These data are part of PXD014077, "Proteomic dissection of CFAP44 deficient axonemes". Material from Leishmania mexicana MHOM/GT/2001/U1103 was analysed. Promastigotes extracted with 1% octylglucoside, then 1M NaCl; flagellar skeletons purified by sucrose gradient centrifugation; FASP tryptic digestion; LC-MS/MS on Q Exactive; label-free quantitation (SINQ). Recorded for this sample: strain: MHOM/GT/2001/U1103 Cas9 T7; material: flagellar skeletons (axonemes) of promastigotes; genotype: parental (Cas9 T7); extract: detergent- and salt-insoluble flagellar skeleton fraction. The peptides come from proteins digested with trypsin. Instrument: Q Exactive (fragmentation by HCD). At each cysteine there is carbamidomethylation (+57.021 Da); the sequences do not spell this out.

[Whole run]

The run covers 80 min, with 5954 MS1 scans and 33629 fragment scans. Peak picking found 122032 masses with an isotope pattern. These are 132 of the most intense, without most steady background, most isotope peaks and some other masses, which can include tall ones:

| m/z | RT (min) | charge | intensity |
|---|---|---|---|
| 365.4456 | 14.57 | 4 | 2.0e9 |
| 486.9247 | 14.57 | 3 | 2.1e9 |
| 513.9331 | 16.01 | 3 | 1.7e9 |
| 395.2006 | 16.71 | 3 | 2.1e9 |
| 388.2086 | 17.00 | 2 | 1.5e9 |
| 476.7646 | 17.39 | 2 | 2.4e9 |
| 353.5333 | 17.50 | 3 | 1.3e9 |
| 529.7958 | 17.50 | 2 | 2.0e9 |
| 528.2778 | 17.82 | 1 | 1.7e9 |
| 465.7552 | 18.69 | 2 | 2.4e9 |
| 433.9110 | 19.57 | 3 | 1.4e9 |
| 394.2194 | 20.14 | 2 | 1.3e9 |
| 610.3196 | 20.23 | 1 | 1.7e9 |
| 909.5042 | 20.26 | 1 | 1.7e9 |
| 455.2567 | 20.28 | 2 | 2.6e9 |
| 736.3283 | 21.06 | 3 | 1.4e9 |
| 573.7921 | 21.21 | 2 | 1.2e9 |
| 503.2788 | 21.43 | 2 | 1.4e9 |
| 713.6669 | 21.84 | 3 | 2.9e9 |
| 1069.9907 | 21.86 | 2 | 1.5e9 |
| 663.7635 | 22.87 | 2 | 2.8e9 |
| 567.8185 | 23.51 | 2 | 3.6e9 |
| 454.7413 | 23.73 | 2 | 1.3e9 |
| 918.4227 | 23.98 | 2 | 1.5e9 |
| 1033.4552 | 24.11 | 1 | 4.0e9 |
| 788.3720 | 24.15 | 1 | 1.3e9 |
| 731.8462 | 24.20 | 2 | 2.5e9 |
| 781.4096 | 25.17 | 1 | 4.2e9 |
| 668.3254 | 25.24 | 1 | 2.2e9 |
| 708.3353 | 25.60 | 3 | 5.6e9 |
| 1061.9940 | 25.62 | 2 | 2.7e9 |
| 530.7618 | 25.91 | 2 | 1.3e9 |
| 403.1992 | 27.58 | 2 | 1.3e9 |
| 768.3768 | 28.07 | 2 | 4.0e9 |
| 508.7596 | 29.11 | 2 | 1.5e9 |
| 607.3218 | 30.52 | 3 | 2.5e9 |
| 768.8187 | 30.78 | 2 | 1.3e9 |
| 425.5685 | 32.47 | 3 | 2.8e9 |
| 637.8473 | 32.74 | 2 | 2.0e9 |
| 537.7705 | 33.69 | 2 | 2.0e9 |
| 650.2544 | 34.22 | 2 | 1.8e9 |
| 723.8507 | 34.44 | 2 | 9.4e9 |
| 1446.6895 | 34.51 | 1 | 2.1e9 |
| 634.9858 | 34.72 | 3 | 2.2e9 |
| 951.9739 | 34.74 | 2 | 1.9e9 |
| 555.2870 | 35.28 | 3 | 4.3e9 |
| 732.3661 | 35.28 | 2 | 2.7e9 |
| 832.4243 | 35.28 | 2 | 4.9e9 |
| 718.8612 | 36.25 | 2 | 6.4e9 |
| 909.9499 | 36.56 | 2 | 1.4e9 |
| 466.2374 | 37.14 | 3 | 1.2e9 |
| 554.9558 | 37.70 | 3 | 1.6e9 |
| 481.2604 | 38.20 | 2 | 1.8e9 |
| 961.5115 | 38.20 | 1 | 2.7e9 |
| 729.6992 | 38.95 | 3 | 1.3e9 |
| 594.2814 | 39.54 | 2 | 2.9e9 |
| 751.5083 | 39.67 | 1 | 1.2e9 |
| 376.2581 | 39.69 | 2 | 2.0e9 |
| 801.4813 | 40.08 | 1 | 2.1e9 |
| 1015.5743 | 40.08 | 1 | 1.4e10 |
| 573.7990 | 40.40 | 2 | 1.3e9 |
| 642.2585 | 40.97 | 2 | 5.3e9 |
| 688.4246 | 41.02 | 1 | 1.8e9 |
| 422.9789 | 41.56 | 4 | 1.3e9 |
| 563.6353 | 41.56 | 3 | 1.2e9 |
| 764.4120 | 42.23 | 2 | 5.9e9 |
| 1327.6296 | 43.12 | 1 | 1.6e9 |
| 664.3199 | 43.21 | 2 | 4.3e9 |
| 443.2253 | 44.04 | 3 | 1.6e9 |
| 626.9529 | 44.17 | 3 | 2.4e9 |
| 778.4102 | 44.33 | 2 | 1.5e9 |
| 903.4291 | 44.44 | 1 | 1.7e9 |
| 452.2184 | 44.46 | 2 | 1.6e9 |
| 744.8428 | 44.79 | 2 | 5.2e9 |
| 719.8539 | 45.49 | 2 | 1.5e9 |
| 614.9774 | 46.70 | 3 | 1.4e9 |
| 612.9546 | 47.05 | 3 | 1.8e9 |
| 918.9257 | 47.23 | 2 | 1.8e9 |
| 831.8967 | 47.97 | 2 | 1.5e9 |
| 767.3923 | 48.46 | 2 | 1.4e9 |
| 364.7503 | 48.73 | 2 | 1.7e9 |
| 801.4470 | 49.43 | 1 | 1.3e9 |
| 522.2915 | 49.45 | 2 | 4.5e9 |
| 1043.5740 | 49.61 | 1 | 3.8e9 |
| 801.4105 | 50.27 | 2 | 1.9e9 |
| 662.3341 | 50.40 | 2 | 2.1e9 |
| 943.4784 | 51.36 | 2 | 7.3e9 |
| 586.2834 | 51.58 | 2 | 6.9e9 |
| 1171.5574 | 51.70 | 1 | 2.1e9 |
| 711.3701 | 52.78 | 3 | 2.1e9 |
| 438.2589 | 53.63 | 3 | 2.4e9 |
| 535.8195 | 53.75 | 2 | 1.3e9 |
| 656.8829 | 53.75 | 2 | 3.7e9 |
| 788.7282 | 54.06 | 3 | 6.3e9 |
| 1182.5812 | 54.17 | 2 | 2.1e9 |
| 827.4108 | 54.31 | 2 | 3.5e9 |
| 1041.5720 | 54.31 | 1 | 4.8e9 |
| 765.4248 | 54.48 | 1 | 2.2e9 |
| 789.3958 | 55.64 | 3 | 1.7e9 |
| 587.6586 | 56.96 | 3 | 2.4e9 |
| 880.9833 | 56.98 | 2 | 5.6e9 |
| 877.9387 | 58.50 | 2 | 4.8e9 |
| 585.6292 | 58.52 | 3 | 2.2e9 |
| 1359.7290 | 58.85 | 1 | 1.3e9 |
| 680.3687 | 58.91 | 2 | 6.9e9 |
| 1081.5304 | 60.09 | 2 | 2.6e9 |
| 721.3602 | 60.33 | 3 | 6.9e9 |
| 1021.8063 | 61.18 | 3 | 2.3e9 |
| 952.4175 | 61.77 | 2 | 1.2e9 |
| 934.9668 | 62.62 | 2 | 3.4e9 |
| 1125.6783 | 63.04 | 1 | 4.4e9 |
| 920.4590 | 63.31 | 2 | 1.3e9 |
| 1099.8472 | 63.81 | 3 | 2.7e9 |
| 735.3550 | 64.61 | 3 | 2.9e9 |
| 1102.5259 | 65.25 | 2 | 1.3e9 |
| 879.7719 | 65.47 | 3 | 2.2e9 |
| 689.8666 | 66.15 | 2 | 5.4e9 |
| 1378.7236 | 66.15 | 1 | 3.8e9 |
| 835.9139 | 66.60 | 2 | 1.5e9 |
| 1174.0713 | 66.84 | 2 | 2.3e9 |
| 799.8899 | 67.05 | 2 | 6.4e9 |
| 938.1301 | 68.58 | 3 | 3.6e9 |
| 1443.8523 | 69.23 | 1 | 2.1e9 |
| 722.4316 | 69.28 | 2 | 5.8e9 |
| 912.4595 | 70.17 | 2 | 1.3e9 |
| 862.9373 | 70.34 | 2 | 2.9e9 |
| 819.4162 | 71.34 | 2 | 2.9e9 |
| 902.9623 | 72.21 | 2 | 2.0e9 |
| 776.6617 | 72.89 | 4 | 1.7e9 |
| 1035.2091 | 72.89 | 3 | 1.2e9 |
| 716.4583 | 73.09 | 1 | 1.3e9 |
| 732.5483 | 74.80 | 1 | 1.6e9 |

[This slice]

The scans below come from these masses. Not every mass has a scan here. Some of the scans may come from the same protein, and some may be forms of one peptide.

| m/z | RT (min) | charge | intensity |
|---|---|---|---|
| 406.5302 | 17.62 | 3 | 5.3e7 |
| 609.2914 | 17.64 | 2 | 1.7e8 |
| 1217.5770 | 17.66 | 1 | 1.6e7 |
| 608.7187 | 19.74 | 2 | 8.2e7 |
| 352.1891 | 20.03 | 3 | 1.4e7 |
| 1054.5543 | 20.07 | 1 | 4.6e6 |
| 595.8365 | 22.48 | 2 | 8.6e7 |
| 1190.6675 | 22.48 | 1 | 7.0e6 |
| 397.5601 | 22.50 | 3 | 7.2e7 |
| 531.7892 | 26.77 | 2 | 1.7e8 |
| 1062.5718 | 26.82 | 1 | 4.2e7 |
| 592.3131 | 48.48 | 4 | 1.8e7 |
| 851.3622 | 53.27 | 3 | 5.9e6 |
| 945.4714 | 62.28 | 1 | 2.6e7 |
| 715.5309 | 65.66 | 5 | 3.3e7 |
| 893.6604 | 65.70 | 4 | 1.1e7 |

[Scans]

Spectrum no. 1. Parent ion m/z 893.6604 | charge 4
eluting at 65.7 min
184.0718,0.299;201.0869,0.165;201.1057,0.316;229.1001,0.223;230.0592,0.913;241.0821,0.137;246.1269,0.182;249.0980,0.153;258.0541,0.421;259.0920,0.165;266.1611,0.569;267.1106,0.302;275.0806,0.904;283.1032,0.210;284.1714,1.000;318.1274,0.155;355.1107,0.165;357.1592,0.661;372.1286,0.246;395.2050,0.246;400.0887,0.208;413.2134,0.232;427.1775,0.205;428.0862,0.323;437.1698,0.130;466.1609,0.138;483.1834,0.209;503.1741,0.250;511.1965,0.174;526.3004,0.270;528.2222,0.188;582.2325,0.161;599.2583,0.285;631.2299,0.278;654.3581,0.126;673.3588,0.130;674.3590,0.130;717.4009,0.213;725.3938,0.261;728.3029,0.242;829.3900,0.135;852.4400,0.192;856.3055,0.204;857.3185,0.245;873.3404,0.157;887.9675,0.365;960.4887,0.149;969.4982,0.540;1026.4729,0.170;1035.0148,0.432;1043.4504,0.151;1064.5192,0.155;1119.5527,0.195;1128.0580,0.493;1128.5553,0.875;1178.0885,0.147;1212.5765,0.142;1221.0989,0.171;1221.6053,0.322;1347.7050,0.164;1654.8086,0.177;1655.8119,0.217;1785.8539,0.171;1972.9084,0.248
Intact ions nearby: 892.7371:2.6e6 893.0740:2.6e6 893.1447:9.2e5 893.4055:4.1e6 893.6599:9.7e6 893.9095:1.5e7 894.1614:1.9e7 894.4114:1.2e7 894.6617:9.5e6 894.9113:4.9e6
First choice: CNPMQGNAEESVWMYAQEVHRETVAQLEHK, probability 99%
Protein: Phosphatidylinositol 4-phosphate 5-kinase (LMXM_05_1080, E9AKL5)
Peaks accounted for: {"284.1714": "y2", "413.2134": "y3", "526.3004": "y4", "654.3581": "y5", "725.3938": "y6", "1347.7050": "y11", "674.3590": "y11 2+", "852.4400": "y14 2+", "887.9675": "y15 2+", "969.4982": "y16 2+", "1035.0148": "y17 2+", "1128.0580": "y18 2+", "1221.0989": "y20 2+", "275.0806": "b2", "372.1286": "b3", "503.1741": "b4", "631.2299": "b5", "873.3404": "b8", "266.1611": "y2-H2O", "395.2050": "y3-H2O", "960.4887": "y16-H2O 2+", "1119.5527": "y18-NH3 2+", "1212.5765": "y20-NH3 2+", "258.0541": "b2-NH3", "355.1107": "b3-NH3", "856.3055": "b8-NH3", "201.0869": "internal-AE", "201.1057": "internal-PM-CO", "229.1001": "internal-PM", "241.0821": "internal-EE-H2O", "249.0980": "internal-EH-H2O", "259.0920": "internal-EE", "267.1106": "internal-EH", "318.1274": "internal-WM", "357.1592": "internal-PMQ", "528.2222": "internal-PMQGN", "599.2583": "internal-PMQGNA", "1128.5553": "y18 2+ isotope", "1221.6053": "y20 2+ isotope"}

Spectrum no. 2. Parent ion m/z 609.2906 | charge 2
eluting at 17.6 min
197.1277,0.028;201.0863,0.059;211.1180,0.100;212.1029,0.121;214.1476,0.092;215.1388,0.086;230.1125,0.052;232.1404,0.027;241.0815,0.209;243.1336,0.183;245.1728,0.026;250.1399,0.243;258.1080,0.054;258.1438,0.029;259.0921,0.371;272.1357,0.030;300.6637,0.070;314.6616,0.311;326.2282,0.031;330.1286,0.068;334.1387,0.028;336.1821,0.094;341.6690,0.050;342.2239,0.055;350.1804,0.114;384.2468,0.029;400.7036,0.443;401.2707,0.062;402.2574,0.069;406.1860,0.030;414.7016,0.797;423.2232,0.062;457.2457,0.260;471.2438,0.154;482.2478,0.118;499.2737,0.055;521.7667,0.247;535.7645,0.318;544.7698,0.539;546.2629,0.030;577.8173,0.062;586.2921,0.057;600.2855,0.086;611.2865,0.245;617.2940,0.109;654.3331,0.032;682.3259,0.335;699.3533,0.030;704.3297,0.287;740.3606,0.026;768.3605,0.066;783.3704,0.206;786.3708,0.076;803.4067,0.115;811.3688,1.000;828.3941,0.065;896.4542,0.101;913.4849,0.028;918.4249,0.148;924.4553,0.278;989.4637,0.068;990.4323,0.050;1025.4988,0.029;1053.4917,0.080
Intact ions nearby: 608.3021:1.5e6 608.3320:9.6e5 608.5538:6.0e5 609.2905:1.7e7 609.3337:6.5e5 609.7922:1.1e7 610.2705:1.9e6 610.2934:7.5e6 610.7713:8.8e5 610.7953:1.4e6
First choice: ARRDEAELEE, probability 99%
Protein: Phosphatidylinositol 4-phosphate 5-kinase (LMXM_05_1080, E9AKL5)
Peaks accounted for: {"990.4323": "y8", "384.2468": "b3", "499.2737": "b4", "314.6616": "b5 2+", "699.3533": "b6", "350.1804": "b6 2+", "828.3941": "b7", "414.7016": "b7 2+", "471.2438": "b8 2+", "535.7645": "b9 2+", "259.0921": "y2-H2O", "211.1180": "b2-NH3", "482.2478": "b4-NH3", "611.2865": "b5-NH3", "682.3259": "b6-NH3", "341.6690": "b6-NH3 2+", "811.3688": "b7-NH3", "406.1860": "b7-NH3 2+", "924.4553": "b8-NH3", "1053.4917": "b9-NH3", "600.2855": "p-H2O 2+", "201.0863": "internal-EA", "215.1388": "internal-EL-CO", "243.1336": "internal-EL", "272.1357": "internal-RD", "330.1286": "internal-EAE"}
Probable second peptide in the scan: ASAADVSAANEGR (2+), giving b3 230.1125, y2 232.1404, y5 546.2629, y7 704.3297, y9 918.4249, y10 989.4637

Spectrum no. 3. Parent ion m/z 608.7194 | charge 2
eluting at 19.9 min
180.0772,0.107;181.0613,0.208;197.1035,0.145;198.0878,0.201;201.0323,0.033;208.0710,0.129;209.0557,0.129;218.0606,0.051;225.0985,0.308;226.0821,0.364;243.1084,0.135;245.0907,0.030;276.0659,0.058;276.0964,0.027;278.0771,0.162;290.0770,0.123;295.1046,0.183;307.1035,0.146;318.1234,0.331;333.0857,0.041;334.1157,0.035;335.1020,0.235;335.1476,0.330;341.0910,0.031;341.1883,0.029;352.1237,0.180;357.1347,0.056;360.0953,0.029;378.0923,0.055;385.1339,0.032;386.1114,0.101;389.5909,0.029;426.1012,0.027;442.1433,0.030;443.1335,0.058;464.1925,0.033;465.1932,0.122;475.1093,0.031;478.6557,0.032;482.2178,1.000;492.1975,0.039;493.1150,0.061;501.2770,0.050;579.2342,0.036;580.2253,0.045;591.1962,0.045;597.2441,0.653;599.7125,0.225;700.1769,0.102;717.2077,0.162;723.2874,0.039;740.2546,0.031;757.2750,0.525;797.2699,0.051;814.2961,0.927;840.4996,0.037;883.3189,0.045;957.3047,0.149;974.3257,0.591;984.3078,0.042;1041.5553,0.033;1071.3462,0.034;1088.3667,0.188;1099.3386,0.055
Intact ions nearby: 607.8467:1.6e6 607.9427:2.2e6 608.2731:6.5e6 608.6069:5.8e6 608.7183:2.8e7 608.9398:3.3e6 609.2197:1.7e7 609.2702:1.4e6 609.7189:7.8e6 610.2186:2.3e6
First choice: QNCGCDFCR, probability 99%
Protein: Uncharacterized protein (LMXM_31_0360, E9B2F7)
Peaks accounted for: {"335.1476": "y2", "482.2178": "y3", "597.2441": "y4", "757.2750": "y5", "814.2961": "y6", "974.3257": "y7", "1088.3667": "y8", "243.1084": "b2", "318.1234": "y2-NH3", "465.1932": "y3-NH3", "579.2342": "y4-H2O", "740.2546": "y5-NH3", "797.2699": "y6-NH3", "957.3047": "y7-NH3", "1071.3462": "y8-NH3", "225.0985": "b2-H2O", "226.0821": "b2-NH3", "386.1114": "b3-NH3", "443.1335": "b4-NH3", "717.2077": "b6-H2O", "599.7125": "p-H2O 2+", "218.0606": "internal-CG", "276.0659": "internal-CD", "333.0857": "internal-GCD", "378.0923": "internal-CGC", "493.1150": "internal-CGCD"}

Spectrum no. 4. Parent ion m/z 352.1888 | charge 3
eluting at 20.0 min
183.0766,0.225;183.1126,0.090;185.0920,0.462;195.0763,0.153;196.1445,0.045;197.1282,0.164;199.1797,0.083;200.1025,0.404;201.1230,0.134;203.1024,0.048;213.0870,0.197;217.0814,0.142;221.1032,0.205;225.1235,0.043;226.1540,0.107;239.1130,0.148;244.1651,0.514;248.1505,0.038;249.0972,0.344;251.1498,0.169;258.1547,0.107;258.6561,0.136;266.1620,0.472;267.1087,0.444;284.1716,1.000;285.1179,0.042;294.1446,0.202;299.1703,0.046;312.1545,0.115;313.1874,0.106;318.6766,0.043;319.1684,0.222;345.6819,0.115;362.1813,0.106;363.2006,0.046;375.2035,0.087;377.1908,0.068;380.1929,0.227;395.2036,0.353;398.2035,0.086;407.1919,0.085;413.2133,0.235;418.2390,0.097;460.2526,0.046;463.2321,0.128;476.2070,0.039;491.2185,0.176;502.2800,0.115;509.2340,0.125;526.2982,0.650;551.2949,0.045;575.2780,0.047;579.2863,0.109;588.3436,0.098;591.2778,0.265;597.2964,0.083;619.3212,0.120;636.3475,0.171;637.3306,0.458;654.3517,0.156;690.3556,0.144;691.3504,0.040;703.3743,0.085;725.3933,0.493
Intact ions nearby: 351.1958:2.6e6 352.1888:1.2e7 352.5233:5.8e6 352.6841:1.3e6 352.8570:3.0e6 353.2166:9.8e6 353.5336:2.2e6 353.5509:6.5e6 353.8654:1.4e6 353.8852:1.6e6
Relative to scan 1, the neutral mass is about 2517.07 Da lighter. Shared peaks include scan 1's y2, y3, y4, y5 and y6.
First choice: ETVAQLEHK, probability 99%
Protein: Phosphatidylinositol 4-phosphate 5-kinase (LMXM_05_1080, E9AKL5)
Peaks accounted for: {"284.1716": "y2", "413.2133": "y3", "526.2982": "y4", "654.3517": "y5", "725.3933": "y6", "363.2006": "y6 2+", "266.1620": "y2-H2O", "395.2036": "y3-H2O", "636.3475": "y5-H2O", "637.3306": "y5-NH3", "318.6766": "y5-H2O 2+", "319.1684": "y5-NH3 2+", "213.0870": "b2-H2O", "312.1545": "b3-H2O", "203.1024": "a2", "299.1703": "internal-VAQ", "313.1874": "internal-AQL", "362.1813": "internal-LEH-H2O", "380.1929": "internal-LEH"}

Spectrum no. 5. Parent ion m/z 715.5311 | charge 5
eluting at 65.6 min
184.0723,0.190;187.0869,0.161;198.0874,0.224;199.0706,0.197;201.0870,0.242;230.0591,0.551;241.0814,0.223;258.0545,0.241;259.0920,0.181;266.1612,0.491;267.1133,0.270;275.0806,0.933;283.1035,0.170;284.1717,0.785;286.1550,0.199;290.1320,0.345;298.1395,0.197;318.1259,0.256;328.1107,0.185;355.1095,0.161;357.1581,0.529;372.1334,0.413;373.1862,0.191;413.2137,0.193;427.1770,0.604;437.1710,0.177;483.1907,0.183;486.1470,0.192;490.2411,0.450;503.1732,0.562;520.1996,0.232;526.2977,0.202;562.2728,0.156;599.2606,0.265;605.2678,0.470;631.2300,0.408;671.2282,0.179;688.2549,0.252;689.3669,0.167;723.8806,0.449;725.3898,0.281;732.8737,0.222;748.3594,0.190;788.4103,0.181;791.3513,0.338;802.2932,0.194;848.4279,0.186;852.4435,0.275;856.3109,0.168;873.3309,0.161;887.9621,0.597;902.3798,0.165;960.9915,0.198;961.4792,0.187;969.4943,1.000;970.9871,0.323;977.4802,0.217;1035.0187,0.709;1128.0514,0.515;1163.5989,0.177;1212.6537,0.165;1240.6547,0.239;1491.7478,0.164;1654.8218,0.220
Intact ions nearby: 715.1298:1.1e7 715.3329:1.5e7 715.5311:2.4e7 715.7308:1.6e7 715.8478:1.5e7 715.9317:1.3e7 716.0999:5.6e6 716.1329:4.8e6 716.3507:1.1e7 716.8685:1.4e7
First choice: CNPMQGNAEESVWMYAQEVHRETVAQLEHK at M+2, probability 99%
Protein: Phosphatidylinositol 4-phosphate 5-kinase (LMXM_05_1080, E9AKL5)
Peaks accounted for: {"284.1717": "y2", "413.2137": "y3", "526.2977": "y4", "725.3898": "y6", "788.4103": "y13 2+", "852.4435": "y14 2+", "887.9621": "y15 2+", "969.4943": "y16 2+", "1035.0187": "y17 2+", "1128.0514": "y18 2+", "275.0806": "b2", "372.1334": "b3", "503.1732": "b4", "631.2300": "b5", "688.2549": "b6", "802.2932": "b7", "873.3309": "b8", "266.1612": "y2-H2O", "258.0545": "b2-NH3", "355.1095": "b3-NH3", "486.1470": "b4-NH3", "671.2282": "b6-NH3", "856.3109": "b8-NH3", "201.0870": "internal-AE", "241.0814": "internal-EE-H2O", "259.0920": "internal-EE", "286.1550": "internal-VW", "290.1320": "internal-WM-CO", "318.1259": "internal-WM", "357.1581": "internal-PMQ", "373.1862": "internal-SVW", "599.2606": "internal-PMQGNA"}

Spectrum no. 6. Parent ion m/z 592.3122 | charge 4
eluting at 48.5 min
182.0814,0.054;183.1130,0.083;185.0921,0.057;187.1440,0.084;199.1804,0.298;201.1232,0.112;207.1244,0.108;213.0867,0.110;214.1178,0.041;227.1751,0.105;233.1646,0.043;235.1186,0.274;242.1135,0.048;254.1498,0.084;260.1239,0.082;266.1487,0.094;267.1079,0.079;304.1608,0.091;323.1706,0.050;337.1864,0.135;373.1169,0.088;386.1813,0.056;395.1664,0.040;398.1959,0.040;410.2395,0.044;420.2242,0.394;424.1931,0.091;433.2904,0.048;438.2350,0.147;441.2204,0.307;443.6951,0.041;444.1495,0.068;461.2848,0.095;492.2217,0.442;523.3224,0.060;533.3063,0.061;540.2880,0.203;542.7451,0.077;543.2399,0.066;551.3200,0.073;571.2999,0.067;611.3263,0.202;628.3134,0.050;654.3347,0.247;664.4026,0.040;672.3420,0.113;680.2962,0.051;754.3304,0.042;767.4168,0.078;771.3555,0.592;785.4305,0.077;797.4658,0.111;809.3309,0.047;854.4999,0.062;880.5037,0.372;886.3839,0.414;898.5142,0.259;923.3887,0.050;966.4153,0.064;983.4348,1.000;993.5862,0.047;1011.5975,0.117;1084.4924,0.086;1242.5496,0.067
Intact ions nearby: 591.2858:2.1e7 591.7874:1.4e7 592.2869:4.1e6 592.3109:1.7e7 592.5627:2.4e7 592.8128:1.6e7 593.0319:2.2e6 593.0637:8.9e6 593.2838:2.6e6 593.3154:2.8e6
First choice: unassigned

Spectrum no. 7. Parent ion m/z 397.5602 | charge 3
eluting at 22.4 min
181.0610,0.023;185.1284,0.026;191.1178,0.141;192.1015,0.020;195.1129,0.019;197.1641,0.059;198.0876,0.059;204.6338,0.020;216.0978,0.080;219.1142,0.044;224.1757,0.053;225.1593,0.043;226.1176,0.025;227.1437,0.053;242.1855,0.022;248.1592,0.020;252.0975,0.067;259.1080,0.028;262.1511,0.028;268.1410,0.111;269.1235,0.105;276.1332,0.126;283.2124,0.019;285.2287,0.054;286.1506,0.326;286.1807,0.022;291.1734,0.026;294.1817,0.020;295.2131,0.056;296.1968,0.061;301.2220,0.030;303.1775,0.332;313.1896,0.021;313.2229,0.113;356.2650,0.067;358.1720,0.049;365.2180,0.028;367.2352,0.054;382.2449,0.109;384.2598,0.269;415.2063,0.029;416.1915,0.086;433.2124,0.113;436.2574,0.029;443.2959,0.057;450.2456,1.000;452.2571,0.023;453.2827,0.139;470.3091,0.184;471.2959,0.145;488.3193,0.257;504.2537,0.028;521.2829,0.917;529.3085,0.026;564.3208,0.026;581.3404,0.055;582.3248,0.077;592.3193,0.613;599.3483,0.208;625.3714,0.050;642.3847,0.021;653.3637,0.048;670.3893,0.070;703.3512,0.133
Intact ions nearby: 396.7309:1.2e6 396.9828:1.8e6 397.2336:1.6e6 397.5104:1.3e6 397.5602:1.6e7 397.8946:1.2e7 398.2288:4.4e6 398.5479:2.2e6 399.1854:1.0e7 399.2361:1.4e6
First choice: KLAASQAAFQR, probability 99%
Protein: Uncharacterized protein (LMXM_31_0360, E9B2F7)
Peaks accounted for: {"303.1775": "y2", "450.2456": "y3", "521.2829": "y4", "592.3193": "y5", "242.1855": "b2", "313.2229": "b3", "384.2598": "b4", "471.2959": "b5", "599.3483": "b6", "670.3893": "b7", "286.1506": "y2-NH3", "504.2537": "y4-NH3", "703.3512": "y6-NH3", "224.1757": "b2-H2O", "225.1593": "b2-NH3", "295.2131": "b3-H2O", "296.1968": "b3-NH3", "367.2352": "b4-NH3", "453.2827": "b5-H2O", "227.1437": "b5-H2O 2+", "581.3404": "b6-H2O", "582.3248": "b6-NH3", "291.1734": "b6-H2O 2+", "653.3637": "b7-NH3", "285.2287": "a3", "356.2650": "a4", "443.2959": "a5", "185.1284": "internal-LA", "191.1178": "internal-AF-CO", "198.0876": "internal-SQ-H2O", "216.0978": "internal-SQ", "219.1142": "internal-AF", "276.1332": "internal-FQ", "358.1720": "internal-AASQ"}

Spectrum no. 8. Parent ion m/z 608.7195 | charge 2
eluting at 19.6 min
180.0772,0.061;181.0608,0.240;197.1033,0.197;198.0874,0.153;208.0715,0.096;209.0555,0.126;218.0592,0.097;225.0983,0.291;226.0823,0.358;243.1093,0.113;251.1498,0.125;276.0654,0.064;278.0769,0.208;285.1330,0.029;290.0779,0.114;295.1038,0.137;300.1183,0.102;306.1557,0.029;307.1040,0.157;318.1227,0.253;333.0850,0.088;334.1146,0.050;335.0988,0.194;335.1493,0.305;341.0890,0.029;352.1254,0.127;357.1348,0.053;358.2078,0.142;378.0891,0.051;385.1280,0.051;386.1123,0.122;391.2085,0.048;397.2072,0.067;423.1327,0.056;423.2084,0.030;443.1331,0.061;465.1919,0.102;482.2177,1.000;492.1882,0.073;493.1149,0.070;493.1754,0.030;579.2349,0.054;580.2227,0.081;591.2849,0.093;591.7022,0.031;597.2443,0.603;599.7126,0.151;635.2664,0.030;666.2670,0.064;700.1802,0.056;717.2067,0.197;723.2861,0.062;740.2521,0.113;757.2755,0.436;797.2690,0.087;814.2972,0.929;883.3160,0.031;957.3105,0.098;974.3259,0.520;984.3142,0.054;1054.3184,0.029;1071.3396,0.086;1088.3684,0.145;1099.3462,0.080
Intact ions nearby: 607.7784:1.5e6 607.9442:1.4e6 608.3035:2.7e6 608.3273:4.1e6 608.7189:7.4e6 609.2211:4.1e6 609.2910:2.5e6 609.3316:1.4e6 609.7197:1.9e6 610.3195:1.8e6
The same precursor as scan 3 and at about the same time. Recurring here: that scan's b2, y2, y3, y4, y5, y6, y7 and y8.
First choice: QNCGCDFCR, probability 99%
Protein: Uncharacterized protein (LMXM_31_0360, E9B2F7)
Peaks accounted for: {"335.1493": "y2", "482.2177": "y3", "597.2443": "y4", "757.2755": "y5", "814.2972": "y6", "974.3259": "y7", "1088.3684": "y8", "243.1093": "b2", "318.1227": "y2-NH3", "465.1919": "y3-NH3", "579.2349": "y4-H2O", "580.2227": "y4-NH3", "740.2521": "y5-NH3", "797.2690": "y6-NH3", "1071.3396": "y8-NH3", "225.0983": "b2-H2O", "226.0823": "b2-NH3", "385.1280": "b3-H2O", "386.1123": "b3-NH3", "443.1331": "b4-NH3", "717.2067": "b6-H2O", "599.7126": "p-H2O 2+", "218.0592": "internal-CG", "276.0654": "internal-CD", "333.0850": "internal-GCD", "378.0891": "internal-CGC", "423.1327": "internal-CDF", "493.1149": "internal-CGCD"}

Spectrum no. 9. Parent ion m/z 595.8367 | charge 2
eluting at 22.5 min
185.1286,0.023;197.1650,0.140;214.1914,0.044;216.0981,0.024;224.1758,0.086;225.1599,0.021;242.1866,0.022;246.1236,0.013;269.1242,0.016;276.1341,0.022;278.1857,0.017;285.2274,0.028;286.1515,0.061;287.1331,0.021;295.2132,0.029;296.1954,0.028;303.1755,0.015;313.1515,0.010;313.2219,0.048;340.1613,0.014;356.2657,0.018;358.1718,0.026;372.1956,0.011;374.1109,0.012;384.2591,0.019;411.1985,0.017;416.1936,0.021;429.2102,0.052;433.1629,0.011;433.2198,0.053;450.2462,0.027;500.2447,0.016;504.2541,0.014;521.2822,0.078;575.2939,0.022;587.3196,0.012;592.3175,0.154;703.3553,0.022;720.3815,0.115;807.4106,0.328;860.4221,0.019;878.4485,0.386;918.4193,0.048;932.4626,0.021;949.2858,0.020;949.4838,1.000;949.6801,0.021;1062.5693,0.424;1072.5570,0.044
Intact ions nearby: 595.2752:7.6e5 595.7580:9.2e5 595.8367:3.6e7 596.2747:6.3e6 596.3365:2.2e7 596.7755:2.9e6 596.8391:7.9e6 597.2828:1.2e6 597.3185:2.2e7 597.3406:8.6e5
The same neutral mass as scan 7, at another charge and at about the same time. Recurring here: that scan's b2, b3, b4, y2, y3, y4 and y5.
First choice: KLAASQAAFQR, probability 99%
Protein: Uncharacterized protein (LMXM_31_0360, E9B2F7)
Peaks accounted for: {"303.1755": "y2", "450.2462": "y3", "521.2822": "y4", "592.3175": "y5", "720.3815": "y6", "807.4106": "y7", "878.4485": "y8", "949.4838": "y9", "1062.5693": "y10", "242.1866": "b2", "313.2219": "b3", "384.2591": "b4", "286.1515": "y2-NH3", "433.2198": "y3-NH3", "504.2541": "y4-NH3", "575.2939": "y5-NH3", "703.3553": "y6-NH3", "932.4626": "y9-NH3", "224.1758": "b2-H2O", "225.1599": "b2-NH3", "295.2132": "b3-H2O", "296.1954": "b3-NH3", "214.1914": "a2", "285.2274": "a3", "356.2657": "a4", "587.3196": "p-NH3 2+", "185.1286": "internal-LA", "216.0981": "internal-SQ", "269.1242": "internal-ASQ-H2O", "276.1341": "internal-FQ", "287.1331": "internal-ASQ", "358.1718": "internal-AASQ"}

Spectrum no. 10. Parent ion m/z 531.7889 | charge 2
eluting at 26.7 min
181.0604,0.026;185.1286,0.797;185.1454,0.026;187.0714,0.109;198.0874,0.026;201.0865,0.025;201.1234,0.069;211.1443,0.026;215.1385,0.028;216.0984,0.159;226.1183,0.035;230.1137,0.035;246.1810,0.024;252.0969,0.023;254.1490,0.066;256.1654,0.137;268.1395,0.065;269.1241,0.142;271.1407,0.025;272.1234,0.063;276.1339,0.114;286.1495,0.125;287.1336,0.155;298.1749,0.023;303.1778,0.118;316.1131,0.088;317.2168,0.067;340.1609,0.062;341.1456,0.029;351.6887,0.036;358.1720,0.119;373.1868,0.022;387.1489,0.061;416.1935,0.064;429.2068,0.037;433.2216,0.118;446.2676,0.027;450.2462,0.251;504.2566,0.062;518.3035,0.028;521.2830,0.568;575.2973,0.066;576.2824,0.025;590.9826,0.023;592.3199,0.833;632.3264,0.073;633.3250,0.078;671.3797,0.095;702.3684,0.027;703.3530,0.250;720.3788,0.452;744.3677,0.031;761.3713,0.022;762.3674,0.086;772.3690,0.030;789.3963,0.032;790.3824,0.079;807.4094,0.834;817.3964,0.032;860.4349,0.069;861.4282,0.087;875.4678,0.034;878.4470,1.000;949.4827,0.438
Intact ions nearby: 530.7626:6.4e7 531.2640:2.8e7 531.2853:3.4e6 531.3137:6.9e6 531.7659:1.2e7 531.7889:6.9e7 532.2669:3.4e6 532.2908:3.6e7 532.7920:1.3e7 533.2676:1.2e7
Relative to scan 7, the neutral mass is about 128.10 Da lighter. Recurring here: that scan's y2, y3, y4 and y5. Moved by the same mass: scan 7's b3 to 185.1286 (b2 here), b4 to 256.1654 (b3 here).
First choice: LAASQAAFQR, probability 99%
Protein: Uncharacterized protein (LMXM_31_0360, E9B2F7)
Peaks accounted for: {"303.1778": "y2", "450.2462": "y3", "521.2830": "y4", "592.3199": "y5", "720.3788": "y6", "807.4094": "y7", "878.4470": "y8", "949.4827": "y9", "185.1286": "b2", "256.1654": "b3", "286.1495": "y2-NH3", "433.2216": "y3-NH3", "504.2566": "y4-NH3", "575.2973": "y5-NH3", "703.3530": "y6-NH3", "789.3963": "y7-H2O", "790.3824": "y7-NH3", "860.4349": "y8-H2O", "861.4282": "y8-NH3", "198.0874": "internal-SQ-H2O", "216.0984": "internal-SQ", "230.1137": "internal-AAS", "269.1241": "internal-ASQ-H2O", "271.1407": "internal-QAA", "276.1339": "internal-FQ", "287.1336": "internal-ASQ", "358.1720": "internal-AASQ"}

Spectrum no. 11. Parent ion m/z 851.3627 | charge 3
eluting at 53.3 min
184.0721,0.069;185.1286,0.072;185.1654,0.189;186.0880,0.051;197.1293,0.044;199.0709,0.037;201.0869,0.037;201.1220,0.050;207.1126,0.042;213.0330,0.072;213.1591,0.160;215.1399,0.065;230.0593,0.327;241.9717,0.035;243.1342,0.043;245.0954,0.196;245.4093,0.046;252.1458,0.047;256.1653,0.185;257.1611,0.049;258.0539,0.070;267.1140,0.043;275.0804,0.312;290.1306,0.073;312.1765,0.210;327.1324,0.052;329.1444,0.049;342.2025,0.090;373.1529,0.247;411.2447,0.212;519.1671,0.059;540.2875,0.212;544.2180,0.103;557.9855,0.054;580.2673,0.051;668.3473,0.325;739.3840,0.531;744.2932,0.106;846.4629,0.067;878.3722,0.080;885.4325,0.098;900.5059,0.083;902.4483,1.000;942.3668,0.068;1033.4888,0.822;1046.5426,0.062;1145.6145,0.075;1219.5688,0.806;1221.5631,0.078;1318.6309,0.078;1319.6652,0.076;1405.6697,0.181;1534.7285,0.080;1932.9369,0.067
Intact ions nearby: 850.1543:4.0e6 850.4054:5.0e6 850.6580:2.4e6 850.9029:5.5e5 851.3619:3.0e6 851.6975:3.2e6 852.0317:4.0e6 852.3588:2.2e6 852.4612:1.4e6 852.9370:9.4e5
First choice: CNPM(ox)QGNAEESVWMYAQEVHR, probability 99%
Protein: Phosphatidylinositol 4-phosphate 5-kinase (LMXM_05_1080, E9AKL5)
Peaks accounted for: {"312.1765": "y2", "411.2447": "y3", "540.2875": "y4", "668.3473": "y5", "739.3840": "y6", "902.4483": "y7", "1033.4888": "y8", "1219.5688": "y9", "1318.6309": "y10", "1405.6697": "y11", "275.0804": "b2", "519.1671": "b4", "258.0539": "b2-NH3", "186.0880": "internal-QG", "201.0869": "internal-AE", "245.0954": "internal-PM(ox)", "329.1444": "internal-AQE", "373.1529": "internal-PM(ox)Q", "544.2180": "internal-PM(ox)QGN"}

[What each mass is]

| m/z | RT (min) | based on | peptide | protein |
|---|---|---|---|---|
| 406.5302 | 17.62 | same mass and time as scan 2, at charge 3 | ARRDEAELEE | Phosphatidylinositol 4-phosphate 5-kinase (E9AKL5) |
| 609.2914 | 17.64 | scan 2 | ARRDEAELEE | Phosphatidylinositol 4-phosphate 5-kinase (E9AKL5) |
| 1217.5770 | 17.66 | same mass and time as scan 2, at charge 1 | ARRDEAELEE | Phosphatidylinositol 4-phosphate 5-kinase (E9AKL5) |
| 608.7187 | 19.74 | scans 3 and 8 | QNCGCDFCR | Uncharacterized protein (E9B2F7) |
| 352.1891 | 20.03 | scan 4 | ETVAQLEHK | Phosphatidylinositol 4-phosphate 5-kinase (E9AKL5) |
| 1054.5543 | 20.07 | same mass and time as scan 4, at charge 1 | ETVAQLEHK | Phosphatidylinositol 4-phosphate 5-kinase (E9AKL5) |
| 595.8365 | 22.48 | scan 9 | KLAASQAAFQR | Uncharacterized protein (E9B2F7) |
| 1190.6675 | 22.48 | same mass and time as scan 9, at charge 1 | KLAASQAAFQR | Uncharacterized protein (E9B2F7) |
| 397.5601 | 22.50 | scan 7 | KLAASQAAFQR | Uncharacterized protein (E9B2F7) |
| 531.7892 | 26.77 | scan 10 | LAASQAAFQR | Uncharacterized protein (E9B2F7) |
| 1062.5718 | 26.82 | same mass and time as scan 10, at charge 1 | LAASQAAFQR | Uncharacterized protein (E9B2F7) |
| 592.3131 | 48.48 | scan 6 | not assigned | - |
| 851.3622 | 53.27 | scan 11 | CNPM(ox)QGNAEESVWMYAQEVHR | Phosphatidylinositol 4-phosphate 5-kinase (E9AKL5) |
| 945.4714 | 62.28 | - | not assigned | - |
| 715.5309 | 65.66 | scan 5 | CNPMQGNAEESVWMYAQEVHRETVAQLEHK at M+2 | Phosphatidylinositol 4-phosphate 5-kinase (E9AKL5) |
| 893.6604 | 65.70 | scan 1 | CNPMQGNAEESVWMYAQEVHRETVAQLEHK | Phosphatidylinositol 4-phosphate 5-kinase (E9AKL5) |

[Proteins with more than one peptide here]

- Scans 1, 2, 4, 5 and 11: 4 peptides of Phosphatidylinositol 4-phosphate 5-kinase (LMXM_05_1080, E9AKL5). These scans cover residues 608-637 and 717-726 of its 726 residues.
- Scans 3, 7, 8, 9 and 10: 3 peptides of Uncharacterized protein (LMXM_31_0360, E9B2F7). These scans cover residues 8-16 and 25-35 of its 366 residues.